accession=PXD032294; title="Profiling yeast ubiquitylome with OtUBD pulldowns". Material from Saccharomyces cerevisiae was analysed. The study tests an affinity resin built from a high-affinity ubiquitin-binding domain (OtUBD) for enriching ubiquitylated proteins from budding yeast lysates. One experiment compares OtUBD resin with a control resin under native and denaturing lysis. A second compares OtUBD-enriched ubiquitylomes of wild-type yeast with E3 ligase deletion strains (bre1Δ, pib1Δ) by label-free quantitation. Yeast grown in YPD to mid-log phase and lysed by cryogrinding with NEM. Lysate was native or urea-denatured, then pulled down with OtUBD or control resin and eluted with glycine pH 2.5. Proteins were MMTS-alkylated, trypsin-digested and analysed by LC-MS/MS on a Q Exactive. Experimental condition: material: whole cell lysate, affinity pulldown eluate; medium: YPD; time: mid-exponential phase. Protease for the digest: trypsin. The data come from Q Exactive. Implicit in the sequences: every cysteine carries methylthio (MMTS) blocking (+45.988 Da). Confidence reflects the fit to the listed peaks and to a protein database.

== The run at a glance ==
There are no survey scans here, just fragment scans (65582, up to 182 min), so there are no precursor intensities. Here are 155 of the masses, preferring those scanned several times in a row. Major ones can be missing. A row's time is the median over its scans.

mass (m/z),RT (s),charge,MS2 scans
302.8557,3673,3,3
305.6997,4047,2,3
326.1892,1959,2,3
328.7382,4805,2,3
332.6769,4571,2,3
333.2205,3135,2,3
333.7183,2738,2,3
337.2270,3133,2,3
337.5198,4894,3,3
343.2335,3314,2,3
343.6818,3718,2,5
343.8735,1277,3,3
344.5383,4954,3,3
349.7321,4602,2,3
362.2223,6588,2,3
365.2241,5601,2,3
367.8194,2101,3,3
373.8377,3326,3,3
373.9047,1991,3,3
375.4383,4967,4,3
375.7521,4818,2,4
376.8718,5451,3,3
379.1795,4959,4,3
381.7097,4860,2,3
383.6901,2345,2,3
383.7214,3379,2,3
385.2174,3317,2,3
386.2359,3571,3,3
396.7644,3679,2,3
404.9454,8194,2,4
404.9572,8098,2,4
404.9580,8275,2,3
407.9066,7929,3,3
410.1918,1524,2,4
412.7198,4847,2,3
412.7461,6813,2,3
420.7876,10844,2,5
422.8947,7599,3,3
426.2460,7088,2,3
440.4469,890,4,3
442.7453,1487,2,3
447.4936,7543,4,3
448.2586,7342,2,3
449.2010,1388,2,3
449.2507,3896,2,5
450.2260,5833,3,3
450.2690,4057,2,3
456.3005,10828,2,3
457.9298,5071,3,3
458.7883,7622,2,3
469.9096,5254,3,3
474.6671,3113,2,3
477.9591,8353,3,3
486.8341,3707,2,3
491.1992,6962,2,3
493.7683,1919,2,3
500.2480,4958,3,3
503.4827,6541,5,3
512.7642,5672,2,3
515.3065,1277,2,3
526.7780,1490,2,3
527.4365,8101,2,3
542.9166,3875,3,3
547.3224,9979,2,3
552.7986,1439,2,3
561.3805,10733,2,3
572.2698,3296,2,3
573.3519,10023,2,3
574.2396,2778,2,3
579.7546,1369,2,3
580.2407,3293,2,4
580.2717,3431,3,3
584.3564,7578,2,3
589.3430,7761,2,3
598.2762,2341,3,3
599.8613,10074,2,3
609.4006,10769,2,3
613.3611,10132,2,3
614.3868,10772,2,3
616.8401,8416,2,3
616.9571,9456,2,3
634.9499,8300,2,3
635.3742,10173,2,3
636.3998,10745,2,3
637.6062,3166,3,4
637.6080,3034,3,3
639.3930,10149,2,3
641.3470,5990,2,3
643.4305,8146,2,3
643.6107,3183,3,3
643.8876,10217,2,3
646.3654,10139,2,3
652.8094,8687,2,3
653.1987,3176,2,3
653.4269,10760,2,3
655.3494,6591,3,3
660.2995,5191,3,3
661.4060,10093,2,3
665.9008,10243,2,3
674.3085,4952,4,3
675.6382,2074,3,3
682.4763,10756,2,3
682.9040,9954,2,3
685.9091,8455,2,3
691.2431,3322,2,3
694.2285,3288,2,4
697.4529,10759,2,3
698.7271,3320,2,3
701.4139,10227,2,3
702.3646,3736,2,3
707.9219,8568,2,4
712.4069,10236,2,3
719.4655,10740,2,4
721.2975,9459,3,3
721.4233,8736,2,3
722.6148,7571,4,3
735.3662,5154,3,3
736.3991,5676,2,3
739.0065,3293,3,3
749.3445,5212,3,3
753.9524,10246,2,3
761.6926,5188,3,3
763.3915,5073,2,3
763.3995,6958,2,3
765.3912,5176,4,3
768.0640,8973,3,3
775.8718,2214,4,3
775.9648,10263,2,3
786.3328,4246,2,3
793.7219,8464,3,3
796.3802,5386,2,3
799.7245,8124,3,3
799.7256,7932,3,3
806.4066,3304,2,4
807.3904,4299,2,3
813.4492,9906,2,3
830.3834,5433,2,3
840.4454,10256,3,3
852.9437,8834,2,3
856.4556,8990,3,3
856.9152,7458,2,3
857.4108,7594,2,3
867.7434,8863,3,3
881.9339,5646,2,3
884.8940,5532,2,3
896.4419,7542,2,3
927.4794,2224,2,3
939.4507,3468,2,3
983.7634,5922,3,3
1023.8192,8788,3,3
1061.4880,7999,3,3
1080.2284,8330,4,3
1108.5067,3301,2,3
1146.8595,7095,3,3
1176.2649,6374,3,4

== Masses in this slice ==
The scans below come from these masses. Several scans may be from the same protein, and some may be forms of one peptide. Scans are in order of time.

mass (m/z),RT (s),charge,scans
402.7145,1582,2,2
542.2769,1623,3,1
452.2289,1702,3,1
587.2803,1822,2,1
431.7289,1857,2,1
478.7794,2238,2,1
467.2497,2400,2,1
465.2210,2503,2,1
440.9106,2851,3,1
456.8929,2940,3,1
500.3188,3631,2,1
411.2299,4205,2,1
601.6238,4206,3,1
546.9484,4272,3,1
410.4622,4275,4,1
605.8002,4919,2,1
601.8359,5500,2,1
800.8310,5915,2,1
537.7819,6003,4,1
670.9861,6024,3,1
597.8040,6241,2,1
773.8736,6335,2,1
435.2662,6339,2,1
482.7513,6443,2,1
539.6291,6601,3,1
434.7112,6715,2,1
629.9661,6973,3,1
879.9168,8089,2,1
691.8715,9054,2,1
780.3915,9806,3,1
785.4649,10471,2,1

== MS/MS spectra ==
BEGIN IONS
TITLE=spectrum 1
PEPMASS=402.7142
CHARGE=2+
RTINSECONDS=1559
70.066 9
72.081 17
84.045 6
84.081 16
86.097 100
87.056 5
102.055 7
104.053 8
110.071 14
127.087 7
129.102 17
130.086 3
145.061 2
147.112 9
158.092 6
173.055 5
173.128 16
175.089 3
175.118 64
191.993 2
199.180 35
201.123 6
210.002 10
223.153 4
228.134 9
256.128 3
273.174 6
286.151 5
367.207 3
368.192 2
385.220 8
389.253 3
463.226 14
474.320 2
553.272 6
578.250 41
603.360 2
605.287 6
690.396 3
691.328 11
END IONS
Peptide candidates: {"LIDSNSR": "95%"}
Source protein: Putative uncharacterized protein YHR045W (YHR045W, P38775)
Labelled peaks: 86.097 = immonium L/I; 87.056 = immonium N; 158.092 = y1-NH3; 175.118 = y1; 199.180 = a2; 463.226 = y4; 578.250 = y5; 691.328 = y6

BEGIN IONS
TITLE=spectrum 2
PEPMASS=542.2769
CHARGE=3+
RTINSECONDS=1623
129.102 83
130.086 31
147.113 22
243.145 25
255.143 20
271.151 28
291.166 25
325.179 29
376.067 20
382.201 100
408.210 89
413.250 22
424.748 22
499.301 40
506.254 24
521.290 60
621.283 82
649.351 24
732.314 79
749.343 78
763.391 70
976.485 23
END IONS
Peptide candidates: {"NRHLQNIQDSQSGK": "99%"}
Source protein: Axial budding pattern protein 2 (AXL2, P38928)
Labelled peaks: 129.102 = y1-H2O; 130.086 = y1-NH3; 147.113 = y1; 271.151 = b2; 291.166 = y3; 325.179 = b5^2; 382.201 = b6^2; 408.210 = b3; 506.254 = y5; 521.290 = b4; 621.283 = y6; 649.351 = b5; 732.314 = y7-NH3; 749.343 = y7; 763.391 = b6

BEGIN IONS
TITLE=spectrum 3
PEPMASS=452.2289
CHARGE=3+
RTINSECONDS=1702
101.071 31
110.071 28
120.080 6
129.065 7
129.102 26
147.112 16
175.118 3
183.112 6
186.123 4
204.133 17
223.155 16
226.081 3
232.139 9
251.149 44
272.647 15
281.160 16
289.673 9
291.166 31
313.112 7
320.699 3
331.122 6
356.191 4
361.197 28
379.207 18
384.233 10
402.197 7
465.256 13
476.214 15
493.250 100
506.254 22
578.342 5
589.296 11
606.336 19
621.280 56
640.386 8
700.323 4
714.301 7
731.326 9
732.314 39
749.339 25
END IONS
Relative to scan 2, the neutral mass is about 270.14 Da lighter. The peaks in common include that scan's y1, y3, y5, y6 and y7. Shifted by that mass: that scan's b4 to 251.149 (b2 here), b5 to 379.207 (b3 here), b6 to 493.250 (b4 here).
Peptide candidates: {"HLQNIQDSQSGK": "99%"}
Source protein: Axial budding pattern protein 2 (AXL2, P38928)
Labelled peaks: 101.071 = immonium Q; 110.071 = immonium H; 129.102 = y1-H2O; 147.112 = y1; 186.123 = y2-H2O; 204.133 = y2; 223.155 = a2; 251.149 = b2; 291.166 = y3; 313.112 = QDS-H2O internal; 331.122 = QDS internal; 356.191 = LQN internal; 361.197 = b3-H2O; 379.207 = b3; 402.197 = y4-NH3; 465.256 = a4; 493.250 = b4; 506.254 = y5; 578.342 = a5; 606.336 = b5; 621.280 = y6; 731.326 = y7-H2O; 732.314 = y7-NH3; 749.339 = y7

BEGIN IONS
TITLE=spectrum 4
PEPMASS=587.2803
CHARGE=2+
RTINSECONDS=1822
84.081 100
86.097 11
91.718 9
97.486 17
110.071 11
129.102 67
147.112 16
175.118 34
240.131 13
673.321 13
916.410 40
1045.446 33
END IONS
Peptide candidates: {"KENETAYYR": "99%"}
Source protein: Putative uncharacterized protein YHR045W (YHR045W, P38775)
Labelled peaks: 84.081 = immonium K-NH3; 175.118 = y1; 240.131 = b2-H2O; 673.321 = b6; 916.410 = y7; 1045.446 = y8

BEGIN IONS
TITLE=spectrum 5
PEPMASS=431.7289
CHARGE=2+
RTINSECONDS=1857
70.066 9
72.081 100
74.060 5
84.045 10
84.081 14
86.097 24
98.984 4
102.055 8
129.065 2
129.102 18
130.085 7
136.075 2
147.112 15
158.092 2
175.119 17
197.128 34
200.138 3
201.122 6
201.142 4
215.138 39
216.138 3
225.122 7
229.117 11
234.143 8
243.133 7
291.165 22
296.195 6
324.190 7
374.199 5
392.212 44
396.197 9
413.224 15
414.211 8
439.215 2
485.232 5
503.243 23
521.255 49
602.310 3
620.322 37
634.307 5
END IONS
Peptide candidates: {"ELVETGSK": "99%"}
Source protein: Diphthine methyl ester synthase (DPH5, P32469)
Labelled peaks: 72.081 = immonium V; 74.060 = immonium T; 84.045 = immonium E-H2O; 84.081 = immonium K-NH3; 86.097 = immonium L/I; 102.055 = a1; 129.102 = y1-H2O; 130.085 = y1-NH3; 147.112 = y1; 201.122 = VE-CO internal; 215.138 = a2; 225.122 = b2-H2O; 229.117 = VE internal; 234.143 = y2; 243.133 = b2; 291.165 = y3; 324.190 = b3-H2O; 374.199 = y4-H2O; 392.212 = y4; 503.243 = y5-H2O; 521.255 = y5; 602.310 = y6-H2O; 620.322 = y6

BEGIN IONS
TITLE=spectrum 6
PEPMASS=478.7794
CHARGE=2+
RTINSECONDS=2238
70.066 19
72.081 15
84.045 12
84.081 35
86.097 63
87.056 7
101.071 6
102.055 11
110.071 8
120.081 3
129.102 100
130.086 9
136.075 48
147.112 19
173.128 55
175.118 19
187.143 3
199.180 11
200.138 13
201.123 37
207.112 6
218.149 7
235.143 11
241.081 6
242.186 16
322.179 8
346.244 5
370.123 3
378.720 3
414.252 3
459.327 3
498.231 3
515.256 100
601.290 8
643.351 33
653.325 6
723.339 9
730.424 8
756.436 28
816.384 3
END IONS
Peptide candidates: {"SLLKPNER": "98%"}
Source protein: PAN2-PAN3 deadenylation complex subunit PAN3 (PAN3, P36102)
Labelled peaks: 70.066 = immonium P; 84.045 = immonium E-H2O; 84.081 = immonium K-NH3; 86.097 = immonium L/I; 87.056 = immonium N; 102.055 = immonium E; 173.128 = a2; 175.118 = y1; 201.123 = b2; 242.186 = LK internal; 322.179 = y5^2; 378.720 = y6^2; 498.231 = y4-NH3; 515.256 = y4; 643.351 = y5; 756.436 = y6

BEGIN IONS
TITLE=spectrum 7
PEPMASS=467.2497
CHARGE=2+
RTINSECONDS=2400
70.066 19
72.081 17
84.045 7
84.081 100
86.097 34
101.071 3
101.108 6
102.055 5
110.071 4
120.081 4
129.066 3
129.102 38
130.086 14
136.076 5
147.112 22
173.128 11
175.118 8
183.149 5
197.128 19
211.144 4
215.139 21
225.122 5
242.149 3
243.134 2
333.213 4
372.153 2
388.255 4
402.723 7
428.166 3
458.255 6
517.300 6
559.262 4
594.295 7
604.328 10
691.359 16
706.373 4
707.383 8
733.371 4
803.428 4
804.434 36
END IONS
Peptide candidates: {"ELSSEQLK": "99%"}
Source protein: Uncharacterized membrane protein YML131W (YML131W, Q03102)
Labelled peaks: 84.045 = immonium E-H2O; 84.081 = immonium K-NH3; 86.097 = immonium L/I; 101.071 = immonium Q; 101.108 = immonium K; 102.055 = a1; 129.102 = y1-H2O; 130.086 = y1-NH3; 147.112 = y1; 215.139 = a2; 225.122 = b2-H2O; 243.134 = b2; 388.255 = y3; 402.723 = y7^2; 517.300 = y4; 604.328 = y5; 691.359 = y6; 804.434 = y7

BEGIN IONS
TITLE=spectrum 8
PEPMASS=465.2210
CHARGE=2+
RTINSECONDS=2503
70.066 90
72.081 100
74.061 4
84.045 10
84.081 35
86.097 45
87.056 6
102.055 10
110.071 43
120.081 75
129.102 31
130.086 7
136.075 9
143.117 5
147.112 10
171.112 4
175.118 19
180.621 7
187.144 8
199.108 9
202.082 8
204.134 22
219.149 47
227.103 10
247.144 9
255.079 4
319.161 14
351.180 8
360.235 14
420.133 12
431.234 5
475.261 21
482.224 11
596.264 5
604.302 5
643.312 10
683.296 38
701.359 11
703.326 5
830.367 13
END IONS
Peptide candidates: {"VFSNYDGK": "99%"}
Source protein: PAN2-PAN3 deadenylation complex subunit PAN3 (PAN3, P36102)
Labelled peaks: 72.081 = immonium V; 84.081 = immonium K-NH3; 87.056 = immonium N; 120.081 = immonium F; 129.102 = y1-H2O; 130.086 = y1-NH3; 136.075 = immonium Y; 147.112 = y1; 202.082 = SN internal; 204.134 = y2; 219.149 = a2; 247.144 = b2; 319.161 = y3; 482.224 = y4; 596.264 = y5; 683.296 = y6; 830.367 = y7

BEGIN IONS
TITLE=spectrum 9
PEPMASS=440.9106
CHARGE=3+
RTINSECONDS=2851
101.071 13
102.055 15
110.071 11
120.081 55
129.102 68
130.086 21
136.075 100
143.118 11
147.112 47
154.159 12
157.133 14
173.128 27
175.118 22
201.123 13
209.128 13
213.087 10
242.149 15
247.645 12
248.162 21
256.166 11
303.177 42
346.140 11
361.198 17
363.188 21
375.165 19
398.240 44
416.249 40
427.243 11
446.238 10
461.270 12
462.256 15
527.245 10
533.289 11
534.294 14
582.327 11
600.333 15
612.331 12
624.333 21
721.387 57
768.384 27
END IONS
Peptide candidates: {"KSVTPSPYNVTK": "99%"}
Source protein: Axial budding pattern protein 2 (AXL2, P38928)
Labelled peaks: 129.102 = y1-H2O; 130.086 = y1-NH3; 136.075 = immonium Y; 147.112 = y1; 173.128 = VT-CO internal; 201.123 = VT internal; 248.162 = y2; 361.198 = y6^2; 375.165 = PYN internal; 398.240 = b4-H2O; 416.249 = b4; 461.270 = y4; 582.327 = b6-H2O; 600.333 = b6; 624.333 = y5; 721.387 = y6

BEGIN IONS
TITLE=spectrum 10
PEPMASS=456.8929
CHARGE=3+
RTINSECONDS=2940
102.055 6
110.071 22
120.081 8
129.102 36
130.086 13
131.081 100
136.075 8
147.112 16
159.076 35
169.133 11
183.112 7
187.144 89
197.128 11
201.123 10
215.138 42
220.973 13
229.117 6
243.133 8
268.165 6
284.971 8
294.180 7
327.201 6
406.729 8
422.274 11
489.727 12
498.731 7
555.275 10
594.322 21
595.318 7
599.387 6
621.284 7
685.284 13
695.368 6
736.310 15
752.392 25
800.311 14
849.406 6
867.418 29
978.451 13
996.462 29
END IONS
Peptide candidates: {"SATLEDGTGDKFK": "99%"}
Source protein: Uncharacterized membrane protein YML131W (YML131W, Q03102)
Labelled peaks: 102.055 = immonium E; 120.081 = immonium F; 129.102 = y1-H2O; 130.086 = y1-NH3; 131.081 = a2; 147.112 = y1; 159.076 = b2; 187.144 = TL-CO internal; 197.128 = TL-H2O internal; 215.138 = TL internal; 243.133 = LE internal; 294.180 = y2; 422.274 = y3; 489.727 = y9-H2O^2; 498.731 = y9^2; 555.275 = y10^2; 594.322 = y5; 695.368 = y6; 752.392 = y7; 849.406 = y8-H2O; 867.418 = y8; 978.451 = y9-H2O; 996.462 = y9

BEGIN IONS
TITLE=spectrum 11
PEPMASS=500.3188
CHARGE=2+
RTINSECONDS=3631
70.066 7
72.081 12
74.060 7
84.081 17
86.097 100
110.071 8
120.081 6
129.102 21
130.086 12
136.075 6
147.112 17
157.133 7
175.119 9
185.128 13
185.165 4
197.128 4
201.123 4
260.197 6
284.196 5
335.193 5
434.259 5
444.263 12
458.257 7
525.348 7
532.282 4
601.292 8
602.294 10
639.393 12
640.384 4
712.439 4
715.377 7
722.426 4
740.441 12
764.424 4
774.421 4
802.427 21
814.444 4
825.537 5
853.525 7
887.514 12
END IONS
Peptide candidates: {"RLAALNTLK": "99%"}
Source protein: Axial budding pattern protein 2 (AXL2, P38928)
Labelled peaks: 74.060 = immonium T; 84.081 = immonium K-NH3; 86.097 = immonium L/I; 129.102 = y1-H2O; 130.086 = y1-NH3; 147.112 = y1; 157.133 = LA-CO internal; 185.128 = LA internal; 260.197 = y2; 458.257 = y4-NH3; 525.348 = b5; 639.393 = b6; 712.439 = y7-H2O; 722.426 = b7-H2O; 740.441 = b7; 853.525 = b8

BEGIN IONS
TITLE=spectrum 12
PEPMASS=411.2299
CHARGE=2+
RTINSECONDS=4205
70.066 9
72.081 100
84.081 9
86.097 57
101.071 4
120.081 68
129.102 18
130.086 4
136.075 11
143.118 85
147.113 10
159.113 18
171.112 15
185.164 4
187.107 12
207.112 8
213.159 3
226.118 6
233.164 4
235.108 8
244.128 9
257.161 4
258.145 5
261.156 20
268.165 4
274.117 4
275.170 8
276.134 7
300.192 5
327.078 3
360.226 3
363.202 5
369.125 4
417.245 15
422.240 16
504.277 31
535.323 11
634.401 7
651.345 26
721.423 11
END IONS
Peptide candidates: {"GLFSGVNK": "99%"}
Source protein: Uncharacterized membrane protein YML131W (YML131W, Q03102)
Labelled peaks: 72.081 = immonium V; 84.081 = immonium K-NH3; 86.097 = immonium L/I; 120.081 = immonium F; 129.102 = y1-H2O; 130.086 = y1-NH3; 143.118 = a2; 147.113 = y1; 171.112 = b2; 207.112 = FS-CO internal; 235.108 = FS internal; 244.128 = y2-NH3; 261.156 = y2; 360.226 = y3; 417.245 = y4; 504.277 = y5; 651.345 = y6

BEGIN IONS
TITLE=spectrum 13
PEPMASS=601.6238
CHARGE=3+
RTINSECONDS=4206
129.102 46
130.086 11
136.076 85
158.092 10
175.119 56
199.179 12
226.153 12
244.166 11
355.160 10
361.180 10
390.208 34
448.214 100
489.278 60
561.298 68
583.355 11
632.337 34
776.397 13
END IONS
Peptide candidates: {"KGEIYTYGDGSAISADR": "90%"}
Source protein: Uncharacterized protein YKL187C (YKL187C, P34231)
Labelled peaks: 136.076 = immonium Y; 158.092 = y1-NH3; 175.119 = y1; 361.180 = y3; 448.214 = y4; 561.298 = y5; 632.337 = y6; 776.397 = y8

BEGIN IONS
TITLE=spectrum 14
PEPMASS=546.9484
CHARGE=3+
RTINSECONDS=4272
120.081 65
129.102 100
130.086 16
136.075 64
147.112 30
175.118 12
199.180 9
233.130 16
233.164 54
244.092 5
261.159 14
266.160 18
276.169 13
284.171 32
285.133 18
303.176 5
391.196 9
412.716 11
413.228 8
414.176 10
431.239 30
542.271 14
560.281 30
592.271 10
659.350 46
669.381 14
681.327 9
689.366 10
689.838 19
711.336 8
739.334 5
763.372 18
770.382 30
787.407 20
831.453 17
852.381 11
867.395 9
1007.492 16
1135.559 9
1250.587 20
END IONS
Peptide candidates: {"IFKDQGYQVEFHK": "99%"}
Source protein: D-3-phosphoglycerate dehydrogenase 2 (SER33, P40510)
Labelled peaks: 120.081 = immonium F; 129.102 = y1-H2O; 130.086 = y1-NH3; 136.075 = immonium Y; 147.112 = y1; 233.164 = a2; 244.092 = DQ internal; 261.159 = b2; 266.160 = y2-H2O; 276.169 = FK internal; 284.171 = y2; 285.133 = FH internal; 391.196 = FKD internal; 413.228 = y3-H2O; 414.176 = EFH internal; 431.239 = y3; 542.271 = y4-H2O; 560.281 = y4; 659.350 = y5; 681.327 = y11-NH3^2; 689.366 = b6; 689.838 = y11^2; 763.372 = y12^2; 770.382 = y6-NH3; 787.407 = y6; 1007.492 = y8; 1135.559 = y9; 1250.587 = y10

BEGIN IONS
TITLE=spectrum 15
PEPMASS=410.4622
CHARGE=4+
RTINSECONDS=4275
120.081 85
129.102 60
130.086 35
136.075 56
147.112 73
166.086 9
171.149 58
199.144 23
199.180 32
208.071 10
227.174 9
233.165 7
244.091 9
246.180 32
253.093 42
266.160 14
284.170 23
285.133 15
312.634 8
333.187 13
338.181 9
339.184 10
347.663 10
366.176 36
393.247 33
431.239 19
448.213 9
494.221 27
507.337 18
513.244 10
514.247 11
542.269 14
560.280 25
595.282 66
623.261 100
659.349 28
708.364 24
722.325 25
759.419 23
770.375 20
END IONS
The same neutral mass as scan 14, in a different charge state and at about the same time. The peaks in common include scan 14's y1, y2, y3, y4 and y5.
Peptide candidates: {"IFKDQGYQVEFHK": "90%"}
Source protein: D-3-phosphoglycerate dehydrogenase 2 (SER33, P40510)
Labelled peaks: 120.081 = immonium F; 129.102 = y1-H2O; 130.086 = y1-NH3; 136.075 = immonium Y; 147.112 = y1; 233.165 = a2; 266.160 = y2-H2O; 284.170 = y2; 431.239 = y3; 513.244 = VEFH internal; 542.269 = y4-H2O; 560.280 = y4; 659.349 = y5; 770.375 = y6-NH3
Apparently also in the isolation window: ILFDSAR (2+, m/z 411.23): 227.174 = b2; 333.187 = y3; 448.213 = y4; 595.282 = y5; 708.364 = y6

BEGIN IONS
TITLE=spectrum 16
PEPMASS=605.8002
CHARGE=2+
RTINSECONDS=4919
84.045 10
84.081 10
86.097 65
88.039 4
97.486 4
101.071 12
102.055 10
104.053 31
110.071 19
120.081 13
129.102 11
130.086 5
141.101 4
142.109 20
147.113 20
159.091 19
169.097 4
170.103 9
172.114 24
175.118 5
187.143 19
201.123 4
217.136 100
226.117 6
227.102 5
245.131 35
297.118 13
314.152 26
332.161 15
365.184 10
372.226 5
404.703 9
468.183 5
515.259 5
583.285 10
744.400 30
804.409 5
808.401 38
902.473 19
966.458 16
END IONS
Peptide candidates: {"MLSAPQFAAM[Oxidation]K": "99%"}
Source protein: D-3-phosphoglycerate dehydrogenase 2 (SER33, P40510) (or a close relative)
Labelled peaks: 84.045 = immonium Q-NH3; 84.081 = immonium K-NH3; 86.097 = immonium L/I; 101.071 = immonium Q; 104.053 = immonium M; 120.081 = immonium F; 129.102 = y1-H2O; 130.086 = y1-NH3; 141.101 = AP-CO internal; 147.113 = y1; 169.097 = AP internal; 201.123 = LS internal; 217.136 = a2; 226.117 = PQ internal; 245.131 = b2; 314.152 = b3-H2O; 332.161 = b3; 365.184 = y3; 404.703 = y7^2; 515.259 = PQFAA internal; 583.285 = y5; 744.400 = y7-CH4SO; 808.401 = y7; 902.473 = y9-CH4SO; 966.458 = y9

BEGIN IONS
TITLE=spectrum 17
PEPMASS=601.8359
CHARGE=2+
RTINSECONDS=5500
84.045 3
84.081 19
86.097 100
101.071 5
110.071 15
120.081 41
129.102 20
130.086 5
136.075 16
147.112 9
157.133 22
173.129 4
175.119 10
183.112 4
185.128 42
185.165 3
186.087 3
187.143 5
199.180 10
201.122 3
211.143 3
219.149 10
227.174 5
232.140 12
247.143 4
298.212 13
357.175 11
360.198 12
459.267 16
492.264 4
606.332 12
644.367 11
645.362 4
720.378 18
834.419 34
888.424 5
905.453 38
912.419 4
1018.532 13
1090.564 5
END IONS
Peptide candidates: {"LALANNFVQGR": "99%"}
Source protein: Transcription factor IIIB 70 kDa subunit (BRF1, P29056)
Labelled peaks: 84.045 = immonium Q-NH3; 86.097 = immonium L/I; 101.071 = immonium Q; 120.081 = immonium F; 157.133 = a2; 175.119 = y1; 185.128 = b2; 186.087 = AN internal; 219.149 = FV-CO internal; 232.140 = y2; 247.143 = FV internal; 298.212 = b3; 360.198 = y3; 459.267 = y4; 606.332 = y5; 720.378 = y6; 834.419 = y7; 888.424 = y8-NH3; 905.453 = y8; 1018.532 = y9

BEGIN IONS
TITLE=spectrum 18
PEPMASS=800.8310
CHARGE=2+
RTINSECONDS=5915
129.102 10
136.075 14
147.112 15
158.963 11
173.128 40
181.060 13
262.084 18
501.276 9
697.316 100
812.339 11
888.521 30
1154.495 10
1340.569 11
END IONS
Peptide candidates: {"NM[Oxidation]NAENVDPLCYR": "90%"}
Source protein: Activator of stress genes 1 (ASG1, P40467)
Labelled peaks: 136.075 = immonium Y; 262.084 = b2; 697.316 = y5; 812.339 = y6; 1154.495 = y9

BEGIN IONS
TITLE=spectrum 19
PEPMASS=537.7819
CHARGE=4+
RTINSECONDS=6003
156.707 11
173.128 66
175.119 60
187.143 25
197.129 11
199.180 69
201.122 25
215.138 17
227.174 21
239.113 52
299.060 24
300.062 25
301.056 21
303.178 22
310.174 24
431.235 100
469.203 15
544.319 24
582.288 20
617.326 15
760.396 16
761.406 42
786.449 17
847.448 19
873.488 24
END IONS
Peptide candidates: {"THTEIVAVSHVAEETLQQR": "90%"}
Source protein: Transcription factor IIIB 70 kDa subunit (BRF1, P29056)
Labelled peaks: 175.119 = y1; 239.113 = b2; 303.178 = y2; 431.235 = y3; 469.203 = b4; 544.319 = y4; 582.288 = b5

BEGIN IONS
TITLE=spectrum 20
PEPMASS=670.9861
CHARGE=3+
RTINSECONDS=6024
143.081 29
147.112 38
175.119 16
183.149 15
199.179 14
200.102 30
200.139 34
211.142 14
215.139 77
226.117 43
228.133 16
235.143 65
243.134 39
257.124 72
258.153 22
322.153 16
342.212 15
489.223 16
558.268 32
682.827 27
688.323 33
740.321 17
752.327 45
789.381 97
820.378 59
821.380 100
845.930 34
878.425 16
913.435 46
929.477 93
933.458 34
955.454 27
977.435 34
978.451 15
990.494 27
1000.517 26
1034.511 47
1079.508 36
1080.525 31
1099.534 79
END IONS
Peptide candidates: {"EYRLEEITPQSIDDM[Oxidation]R": "90%"}
Source protein: PAN2-PAN3 deadenylation complex subunit PAN3 (PAN3, P36102)
Labelled peaks: 175.119 = y1; 258.153 = y2-CH4SO; 322.153 = y2; 489.223 = y8^2; 688.323 = y6-CH4SO; 752.327 = y6; 820.378 = b6; 913.435 = y8-CH4SO; 933.458 = b7; 977.435 = y8; 1034.511 = b8

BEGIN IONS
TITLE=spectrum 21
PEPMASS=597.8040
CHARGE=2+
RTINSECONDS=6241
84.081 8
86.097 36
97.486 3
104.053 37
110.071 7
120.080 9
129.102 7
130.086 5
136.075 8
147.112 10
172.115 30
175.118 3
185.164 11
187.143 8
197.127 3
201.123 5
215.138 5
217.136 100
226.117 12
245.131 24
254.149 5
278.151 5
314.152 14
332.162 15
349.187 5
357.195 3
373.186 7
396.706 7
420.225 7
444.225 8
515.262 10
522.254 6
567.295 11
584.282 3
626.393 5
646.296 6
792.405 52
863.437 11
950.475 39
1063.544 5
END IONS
Compared with scan 16, this peptide measures about 15.99 Da lighter. The peaks in common include that scan's b2, b3 and y1. Moved by the same mass, divided by the ion's charge: that scan's y3 to 349.187, y5 to 567.295, y7 to 792.405, y7^2 to 396.706, y9 to 950.475.
Peptide candidates: {"MLSAPQFAAMK": "99%"}
Source protein: D-3-phosphoglycerate dehydrogenase 2 (SER33, P40510) (or a close relative)
Labelled peaks: 84.081 = immonium K-NH3; 86.097 = immonium L/I; 104.053 = immonium M; 120.080 = immonium F; 129.102 = y1-H2O; 130.086 = y1-NH3; 147.112 = y1; 201.123 = LS internal; 217.136 = a2; 226.117 = PQ internal; 245.131 = b2; 278.151 = y2; 314.152 = b3-H2O; 332.162 = b3; 349.187 = y3; 373.186 = PQF internal; 396.706 = y7^2; 420.225 = y4; 444.225 = APQF internal; 515.262 = PQFAA internal; 567.295 = y5; 646.296 = PQFAAM internal; 792.405 = y7; 863.437 = y8; 950.475 = y9; 1063.544 = y10

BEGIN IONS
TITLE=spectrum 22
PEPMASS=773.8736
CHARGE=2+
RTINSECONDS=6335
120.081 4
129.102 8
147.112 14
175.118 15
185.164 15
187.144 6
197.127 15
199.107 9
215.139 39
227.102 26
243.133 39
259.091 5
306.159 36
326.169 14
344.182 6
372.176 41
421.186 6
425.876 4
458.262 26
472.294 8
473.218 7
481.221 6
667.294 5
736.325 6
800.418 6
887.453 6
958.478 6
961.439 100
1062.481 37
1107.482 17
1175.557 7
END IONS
Peptide candidates: {"LEEITPQSIDDMR": "99%"}
Source protein: PAN2-PAN3 deadenylation complex subunit PAN3 (PAN3, P36102)
Labelled peaks: 175.118 = y1; 199.107 = TP internal; 215.139 = a2; 243.133 = b2; 259.091 = EE internal; 306.159 = y2; 344.182 = a3; 372.176 = b3; 421.186 = y3; 481.221 = y8^2; 736.325 = y6; 961.439 = y8; 1062.481 = y9; 1175.557 = y10

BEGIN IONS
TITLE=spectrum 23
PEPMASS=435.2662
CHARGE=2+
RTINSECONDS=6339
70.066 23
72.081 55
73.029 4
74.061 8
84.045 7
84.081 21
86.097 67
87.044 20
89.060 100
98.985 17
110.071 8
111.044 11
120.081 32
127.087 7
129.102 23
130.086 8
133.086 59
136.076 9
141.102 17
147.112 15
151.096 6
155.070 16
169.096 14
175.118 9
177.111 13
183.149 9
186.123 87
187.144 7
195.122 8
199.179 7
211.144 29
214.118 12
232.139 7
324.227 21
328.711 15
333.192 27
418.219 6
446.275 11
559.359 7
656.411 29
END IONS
Peptide candidates: {"NVPLIWK": "99%"}
Source protein: Uncharacterized membrane protein YML131W (YML131W, Q03102)
Labelled peaks: 70.066 = immonium P; 72.081 = immonium V; 84.081 = immonium K-NH3; 86.097 = immonium L/I; 129.102 = y1-H2O; 130.086 = y1-NH3; 147.112 = y1; 183.149 = PL-CO internal; 186.123 = a2; 211.144 = PL internal; 214.118 = b2; 324.227 = PLI internal; 328.711 = y5^2; 333.192 = y2; 446.275 = y3; 559.359 = y4; 656.411 = y5

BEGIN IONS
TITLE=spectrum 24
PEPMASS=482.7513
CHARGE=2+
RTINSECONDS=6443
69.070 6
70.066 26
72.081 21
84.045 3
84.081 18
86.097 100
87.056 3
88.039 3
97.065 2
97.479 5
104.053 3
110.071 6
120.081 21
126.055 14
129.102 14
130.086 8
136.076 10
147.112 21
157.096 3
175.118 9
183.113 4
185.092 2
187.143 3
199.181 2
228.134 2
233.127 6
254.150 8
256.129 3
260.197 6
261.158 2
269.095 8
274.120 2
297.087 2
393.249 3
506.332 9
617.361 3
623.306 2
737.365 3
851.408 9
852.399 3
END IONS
Peptide candidates: {"INCTNLIK": "95%"}
Source protein: PAN2-PAN3 deadenylation complex subunit PAN3 (PAN3, P36102)
Labelled peaks: 84.081 = immonium K-NH3; 86.097 = immonium L/I; 87.056 = immonium N; 129.102 = y1-H2O; 130.086 = y1-NH3; 147.112 = y1; 228.134 = b2; 260.197 = y2; 737.365 = y6; 851.408 = y7

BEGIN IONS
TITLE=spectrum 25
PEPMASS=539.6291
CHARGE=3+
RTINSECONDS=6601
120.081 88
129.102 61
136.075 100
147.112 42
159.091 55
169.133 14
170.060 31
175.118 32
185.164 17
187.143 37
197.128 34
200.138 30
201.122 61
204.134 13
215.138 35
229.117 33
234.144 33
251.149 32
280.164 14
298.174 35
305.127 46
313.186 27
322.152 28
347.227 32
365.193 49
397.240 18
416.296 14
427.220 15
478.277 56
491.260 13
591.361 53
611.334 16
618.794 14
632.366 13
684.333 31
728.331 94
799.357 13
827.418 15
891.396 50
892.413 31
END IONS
Peptide candidates: {"NLHLLPTTDTYLSK via the M+1 peak": "99%"}
Source protein: Transcription factor IIIB 70 kDa subunit (BRF1, P29056)
Labelled peaks: 129.102 = y1-H2O; 136.075 = immonium Y; 147.112 = y1; 200.138 = a2; 234.144 = y2; 347.227 = y3; 365.193 = b3; 478.277 = b4; 591.361 = b5; 611.334 = y5; 827.418 = y7

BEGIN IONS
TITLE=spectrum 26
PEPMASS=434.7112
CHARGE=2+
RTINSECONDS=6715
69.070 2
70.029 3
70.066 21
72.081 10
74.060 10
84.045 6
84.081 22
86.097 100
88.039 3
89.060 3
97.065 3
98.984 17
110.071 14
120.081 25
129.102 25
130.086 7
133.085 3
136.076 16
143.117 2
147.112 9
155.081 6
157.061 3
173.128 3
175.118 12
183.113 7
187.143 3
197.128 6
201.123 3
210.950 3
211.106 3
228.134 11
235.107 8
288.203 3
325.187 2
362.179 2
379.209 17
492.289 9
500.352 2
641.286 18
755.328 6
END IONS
Peptide candidates: {"LNCIFGR": "99%"}
Source protein: PAN2-PAN3 deadenylation complex subunit PAN3 (PAN3, P36102)
Labelled peaks: 86.097 = immonium L/I; 120.081 = immonium F; 175.118 = y1; 211.106 = b2-NH3; 228.134 = b2; 362.179 = y3-NH3; 379.209 = y3; 492.289 = y4; 641.286 = y5; 755.328 = y6

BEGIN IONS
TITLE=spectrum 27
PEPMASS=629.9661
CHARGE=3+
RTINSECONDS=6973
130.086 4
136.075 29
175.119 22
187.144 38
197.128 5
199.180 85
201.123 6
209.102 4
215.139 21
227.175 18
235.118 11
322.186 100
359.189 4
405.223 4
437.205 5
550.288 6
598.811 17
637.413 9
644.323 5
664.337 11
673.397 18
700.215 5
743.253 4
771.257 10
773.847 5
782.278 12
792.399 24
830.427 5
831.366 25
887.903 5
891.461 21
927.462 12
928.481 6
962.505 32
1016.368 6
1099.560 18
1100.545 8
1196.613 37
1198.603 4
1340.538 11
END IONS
Peptide candidates: {"ILDCNSPHAVQNLDFR": "99%"}
Source protein: Uncharacterized protein YKL187C (YKL187C, P34231)
Labelled peaks: 175.119 = y1; 199.180 = a2; 209.102 = HA internal; 227.175 = b2; 235.118 = PH internal; 322.186 = y2; 405.223 = PHAV internal; 598.811 = y10^2; 664.337 = y5; 773.847 = y13^2; 792.399 = y6; 831.366 = y14^2; 887.903 = y15^2; 891.461 = y7; 962.505 = y8; 1099.560 = y9; 1196.613 = y10

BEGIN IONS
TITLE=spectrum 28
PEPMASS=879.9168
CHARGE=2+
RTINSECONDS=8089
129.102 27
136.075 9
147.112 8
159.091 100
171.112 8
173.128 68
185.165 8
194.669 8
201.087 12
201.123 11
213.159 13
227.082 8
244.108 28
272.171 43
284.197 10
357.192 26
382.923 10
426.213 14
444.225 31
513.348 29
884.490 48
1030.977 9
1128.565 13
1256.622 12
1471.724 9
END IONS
Peptide candidates: unknown

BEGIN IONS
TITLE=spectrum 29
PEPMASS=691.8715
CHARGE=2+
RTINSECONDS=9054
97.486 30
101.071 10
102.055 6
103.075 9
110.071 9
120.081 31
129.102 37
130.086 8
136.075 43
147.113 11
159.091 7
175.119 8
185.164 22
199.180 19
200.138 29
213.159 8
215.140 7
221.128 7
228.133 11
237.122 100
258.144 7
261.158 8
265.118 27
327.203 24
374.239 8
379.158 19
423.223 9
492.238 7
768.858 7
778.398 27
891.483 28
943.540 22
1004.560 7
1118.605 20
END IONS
Peptide candidates: {"TYNLLNQIFEK": "99%"}
Source protein: Activator of stress genes 1 (ASG1, P40467)
Labelled peaks: 101.071 = immonium Q; 102.055 = immonium E; 120.081 = immonium F; 129.102 = y1-H2O; 130.086 = y1-NH3; 136.075 = immonium Y; 147.113 = y1; 200.138 = NL-CO internal; 228.133 = NL internal; 237.122 = a2; 258.144 = y2-H2O; 261.158 = IF internal; 265.118 = b2; 379.158 = b3; 423.223 = y3; 492.238 = b4; 778.398 = y6; 891.483 = y7; 1004.560 = y8; 1118.605 = y9

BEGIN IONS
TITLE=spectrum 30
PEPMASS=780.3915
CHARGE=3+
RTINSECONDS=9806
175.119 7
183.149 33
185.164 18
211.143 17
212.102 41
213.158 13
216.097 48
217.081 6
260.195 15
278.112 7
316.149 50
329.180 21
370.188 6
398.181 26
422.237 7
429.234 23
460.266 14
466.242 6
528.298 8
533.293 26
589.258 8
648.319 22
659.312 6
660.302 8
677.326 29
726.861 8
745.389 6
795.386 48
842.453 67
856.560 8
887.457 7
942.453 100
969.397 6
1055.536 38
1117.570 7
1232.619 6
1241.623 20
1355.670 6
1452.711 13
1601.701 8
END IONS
Peptide candidates: {"SQLYNAPLPNWLFFDSGELK": "99%"}
Source protein: Axial budding pattern protein 2 (AXL2, P38928)
Labelled peaks: 183.149 = PL-CO internal; 211.143 = PL internal; 212.102 = PN internal; 216.097 = b2; 260.195 = y2; 278.112 = YN internal; 316.149 = y6-NH3^2; 329.180 = b3; 398.181 = PNW internal; 422.237 = PLPN internal; 429.234 = y4-NH3; 533.293 = y5; 589.258 = b5-NH3; 648.319 = y6; 659.312 = b6-H2O; 660.302 = b6-NH3; 677.326 = b6; 726.861 = y12^2; 795.386 = y7; 887.457 = b8; 942.453 = y8; 1055.536 = y9; 1117.570 = y19-H2O^2; 1241.623 = y10; 1355.670 = y11; 1452.711 = y12

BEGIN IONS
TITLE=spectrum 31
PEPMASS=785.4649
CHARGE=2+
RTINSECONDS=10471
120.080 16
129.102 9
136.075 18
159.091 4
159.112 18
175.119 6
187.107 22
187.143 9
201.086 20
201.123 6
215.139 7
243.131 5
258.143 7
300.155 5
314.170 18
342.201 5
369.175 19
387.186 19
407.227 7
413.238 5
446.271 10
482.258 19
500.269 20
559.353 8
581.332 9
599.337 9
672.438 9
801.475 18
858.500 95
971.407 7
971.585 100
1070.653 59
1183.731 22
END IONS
Peptide candidates: {"SVAELVIGEIISLAR": "99%"}
Source protein: D-3-phosphoglycerate dehydrogenase 2 (SER33, P40510)
Labelled peaks: 159.112 = a2; 175.119 = y1; 187.107 = b2; 201.086 = AE internal; 201.123 = IS internal; 215.139 = EL-CO internal; 243.131 = EL internal; 258.143 = b3; 300.155 = VAE internal; 314.170 = AEL internal; 342.201 = ELV internal; 369.175 = b4-H2O; 387.186 = b4; 413.238 = VAEL internal; 446.271 = y4; 482.258 = b5-H2O; 500.269 = b5; 559.353 = y5; 581.332 = b6-H2O; 599.337 = b6; 672.438 = y6; 801.475 = y7; 858.500 = y8; 971.585 = y9; 1070.653 = y10; 1183.731 = y11

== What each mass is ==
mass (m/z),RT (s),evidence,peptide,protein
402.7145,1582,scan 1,LIDSNSR,YHR045W
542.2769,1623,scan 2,NRHLQNIQDSQSGK,AXL2
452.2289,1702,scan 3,HLQNIQDSQSGK,AXL2
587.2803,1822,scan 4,KENETAYYR,YHR045W
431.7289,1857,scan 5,ELVETGSK,DPH5
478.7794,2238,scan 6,SLLKPNER,PAN3
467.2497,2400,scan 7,ELSSEQLK,YML131W
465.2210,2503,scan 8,VFSNYDGK,PAN3
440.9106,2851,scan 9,KSVTPSPYNVTK,AXL2
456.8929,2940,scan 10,SATLEDGTGDKFK,YML131W
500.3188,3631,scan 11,RLAALNTLK,AXL2
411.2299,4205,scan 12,GLFSGVNK,YML131W
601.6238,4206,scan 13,KGEIYTYGDGSAISADR,YKL187C
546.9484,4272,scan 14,IFKDQGYQVEFHK,SER33
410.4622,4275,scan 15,IFKDQGYQVEFHK,SER33
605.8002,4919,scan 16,MLSAPQFAAM[Oxidation]K,SER33 (or a close relative)
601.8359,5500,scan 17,LALANNFVQGR,BRF1
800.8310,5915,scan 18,NM[Oxidation]NAENVDPLCYR,ASG1
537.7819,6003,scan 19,THTEIVAVSHVAEETLQQR,BRF1
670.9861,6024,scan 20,EYRLEEITPQSIDDM[Oxidation]R,PAN3
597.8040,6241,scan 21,MLSAPQFAAMK,SER33 (or a close relative)
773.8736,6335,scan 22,LEEITPQSIDDMR,PAN3
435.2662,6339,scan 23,NVPLIWK,YML131W
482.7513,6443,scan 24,INCTNLIK,PAN3
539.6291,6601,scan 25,NLHLLPTTDTYLSK via the M+1 peak,BRF1
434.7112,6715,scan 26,LNCIFGR,PAN3
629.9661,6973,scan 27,ILDCNSPHAVQNLDFR,YKL187C
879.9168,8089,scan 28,unassigned,-
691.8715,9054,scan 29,TYNLLNQIFEK,ASG1
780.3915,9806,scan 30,SQLYNAPLPNWLFFDSGELK,AXL2
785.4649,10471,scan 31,SVAELVIGEIISLAR,SER33

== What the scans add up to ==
- Scans 1 and 4: 2 peptides of Putative uncharacterized protein YHR045W (YHR045W, P38775). These scans cover residues 51-59 and 351-357 of its 560 residues.
- Scans 2, 3, 9, 11 and 30: 5 peptides of Axial budding pattern protein 2 (AXL2, P38928). These scans cover residues 184-203, 584-592, 729-740 and 743-756 of its 823 residues.
- Scans 6, 8, 20, 22, 24 and 26: 6 peptides of PAN2-PAN3 deadenylation complex subunit PAN3 (PAN3, P36102). These scans cover residues 244-251, 313-320, 349-356, 501-516 and 585-591 of its 679 residues.
- Scans 7, 10, 12 and 23: 4 peptides of Uncharacterized membrane protein YML131W (YML131W, Q03102). These scans cover residues 36-43 and 327-354 of its 365 residues.
- Scans 13 and 27: 2 peptides of Uncharacterized protein YKL187C (YKL187C, P34231). These scans cover residues 484-499 and 665-681 of its 750 residues.
- Scans 14, 15, 16, 21 and 31: 3 peptides of D-3-phosphoglycerate dehydrogenase 2 (SER33, P40510). These scans cover residues 74-86, 158-172 and 267-277 of its 469 residues. 1 of the peptides could also come from a close relative.
- Scans 17, 19 and 25: 3 peptides of Transcription factor IIIB 70 kDa subunit (BRF1, P29056). These scans cover residues 110-120, 240-258 and 441-454 of its 596 residues.
- Scans 18 and 29: 2 peptides of Activator of stress genes 1 (ASG1, P40467). These scans cover residues 551-563 and 651-661 of its 964 residues.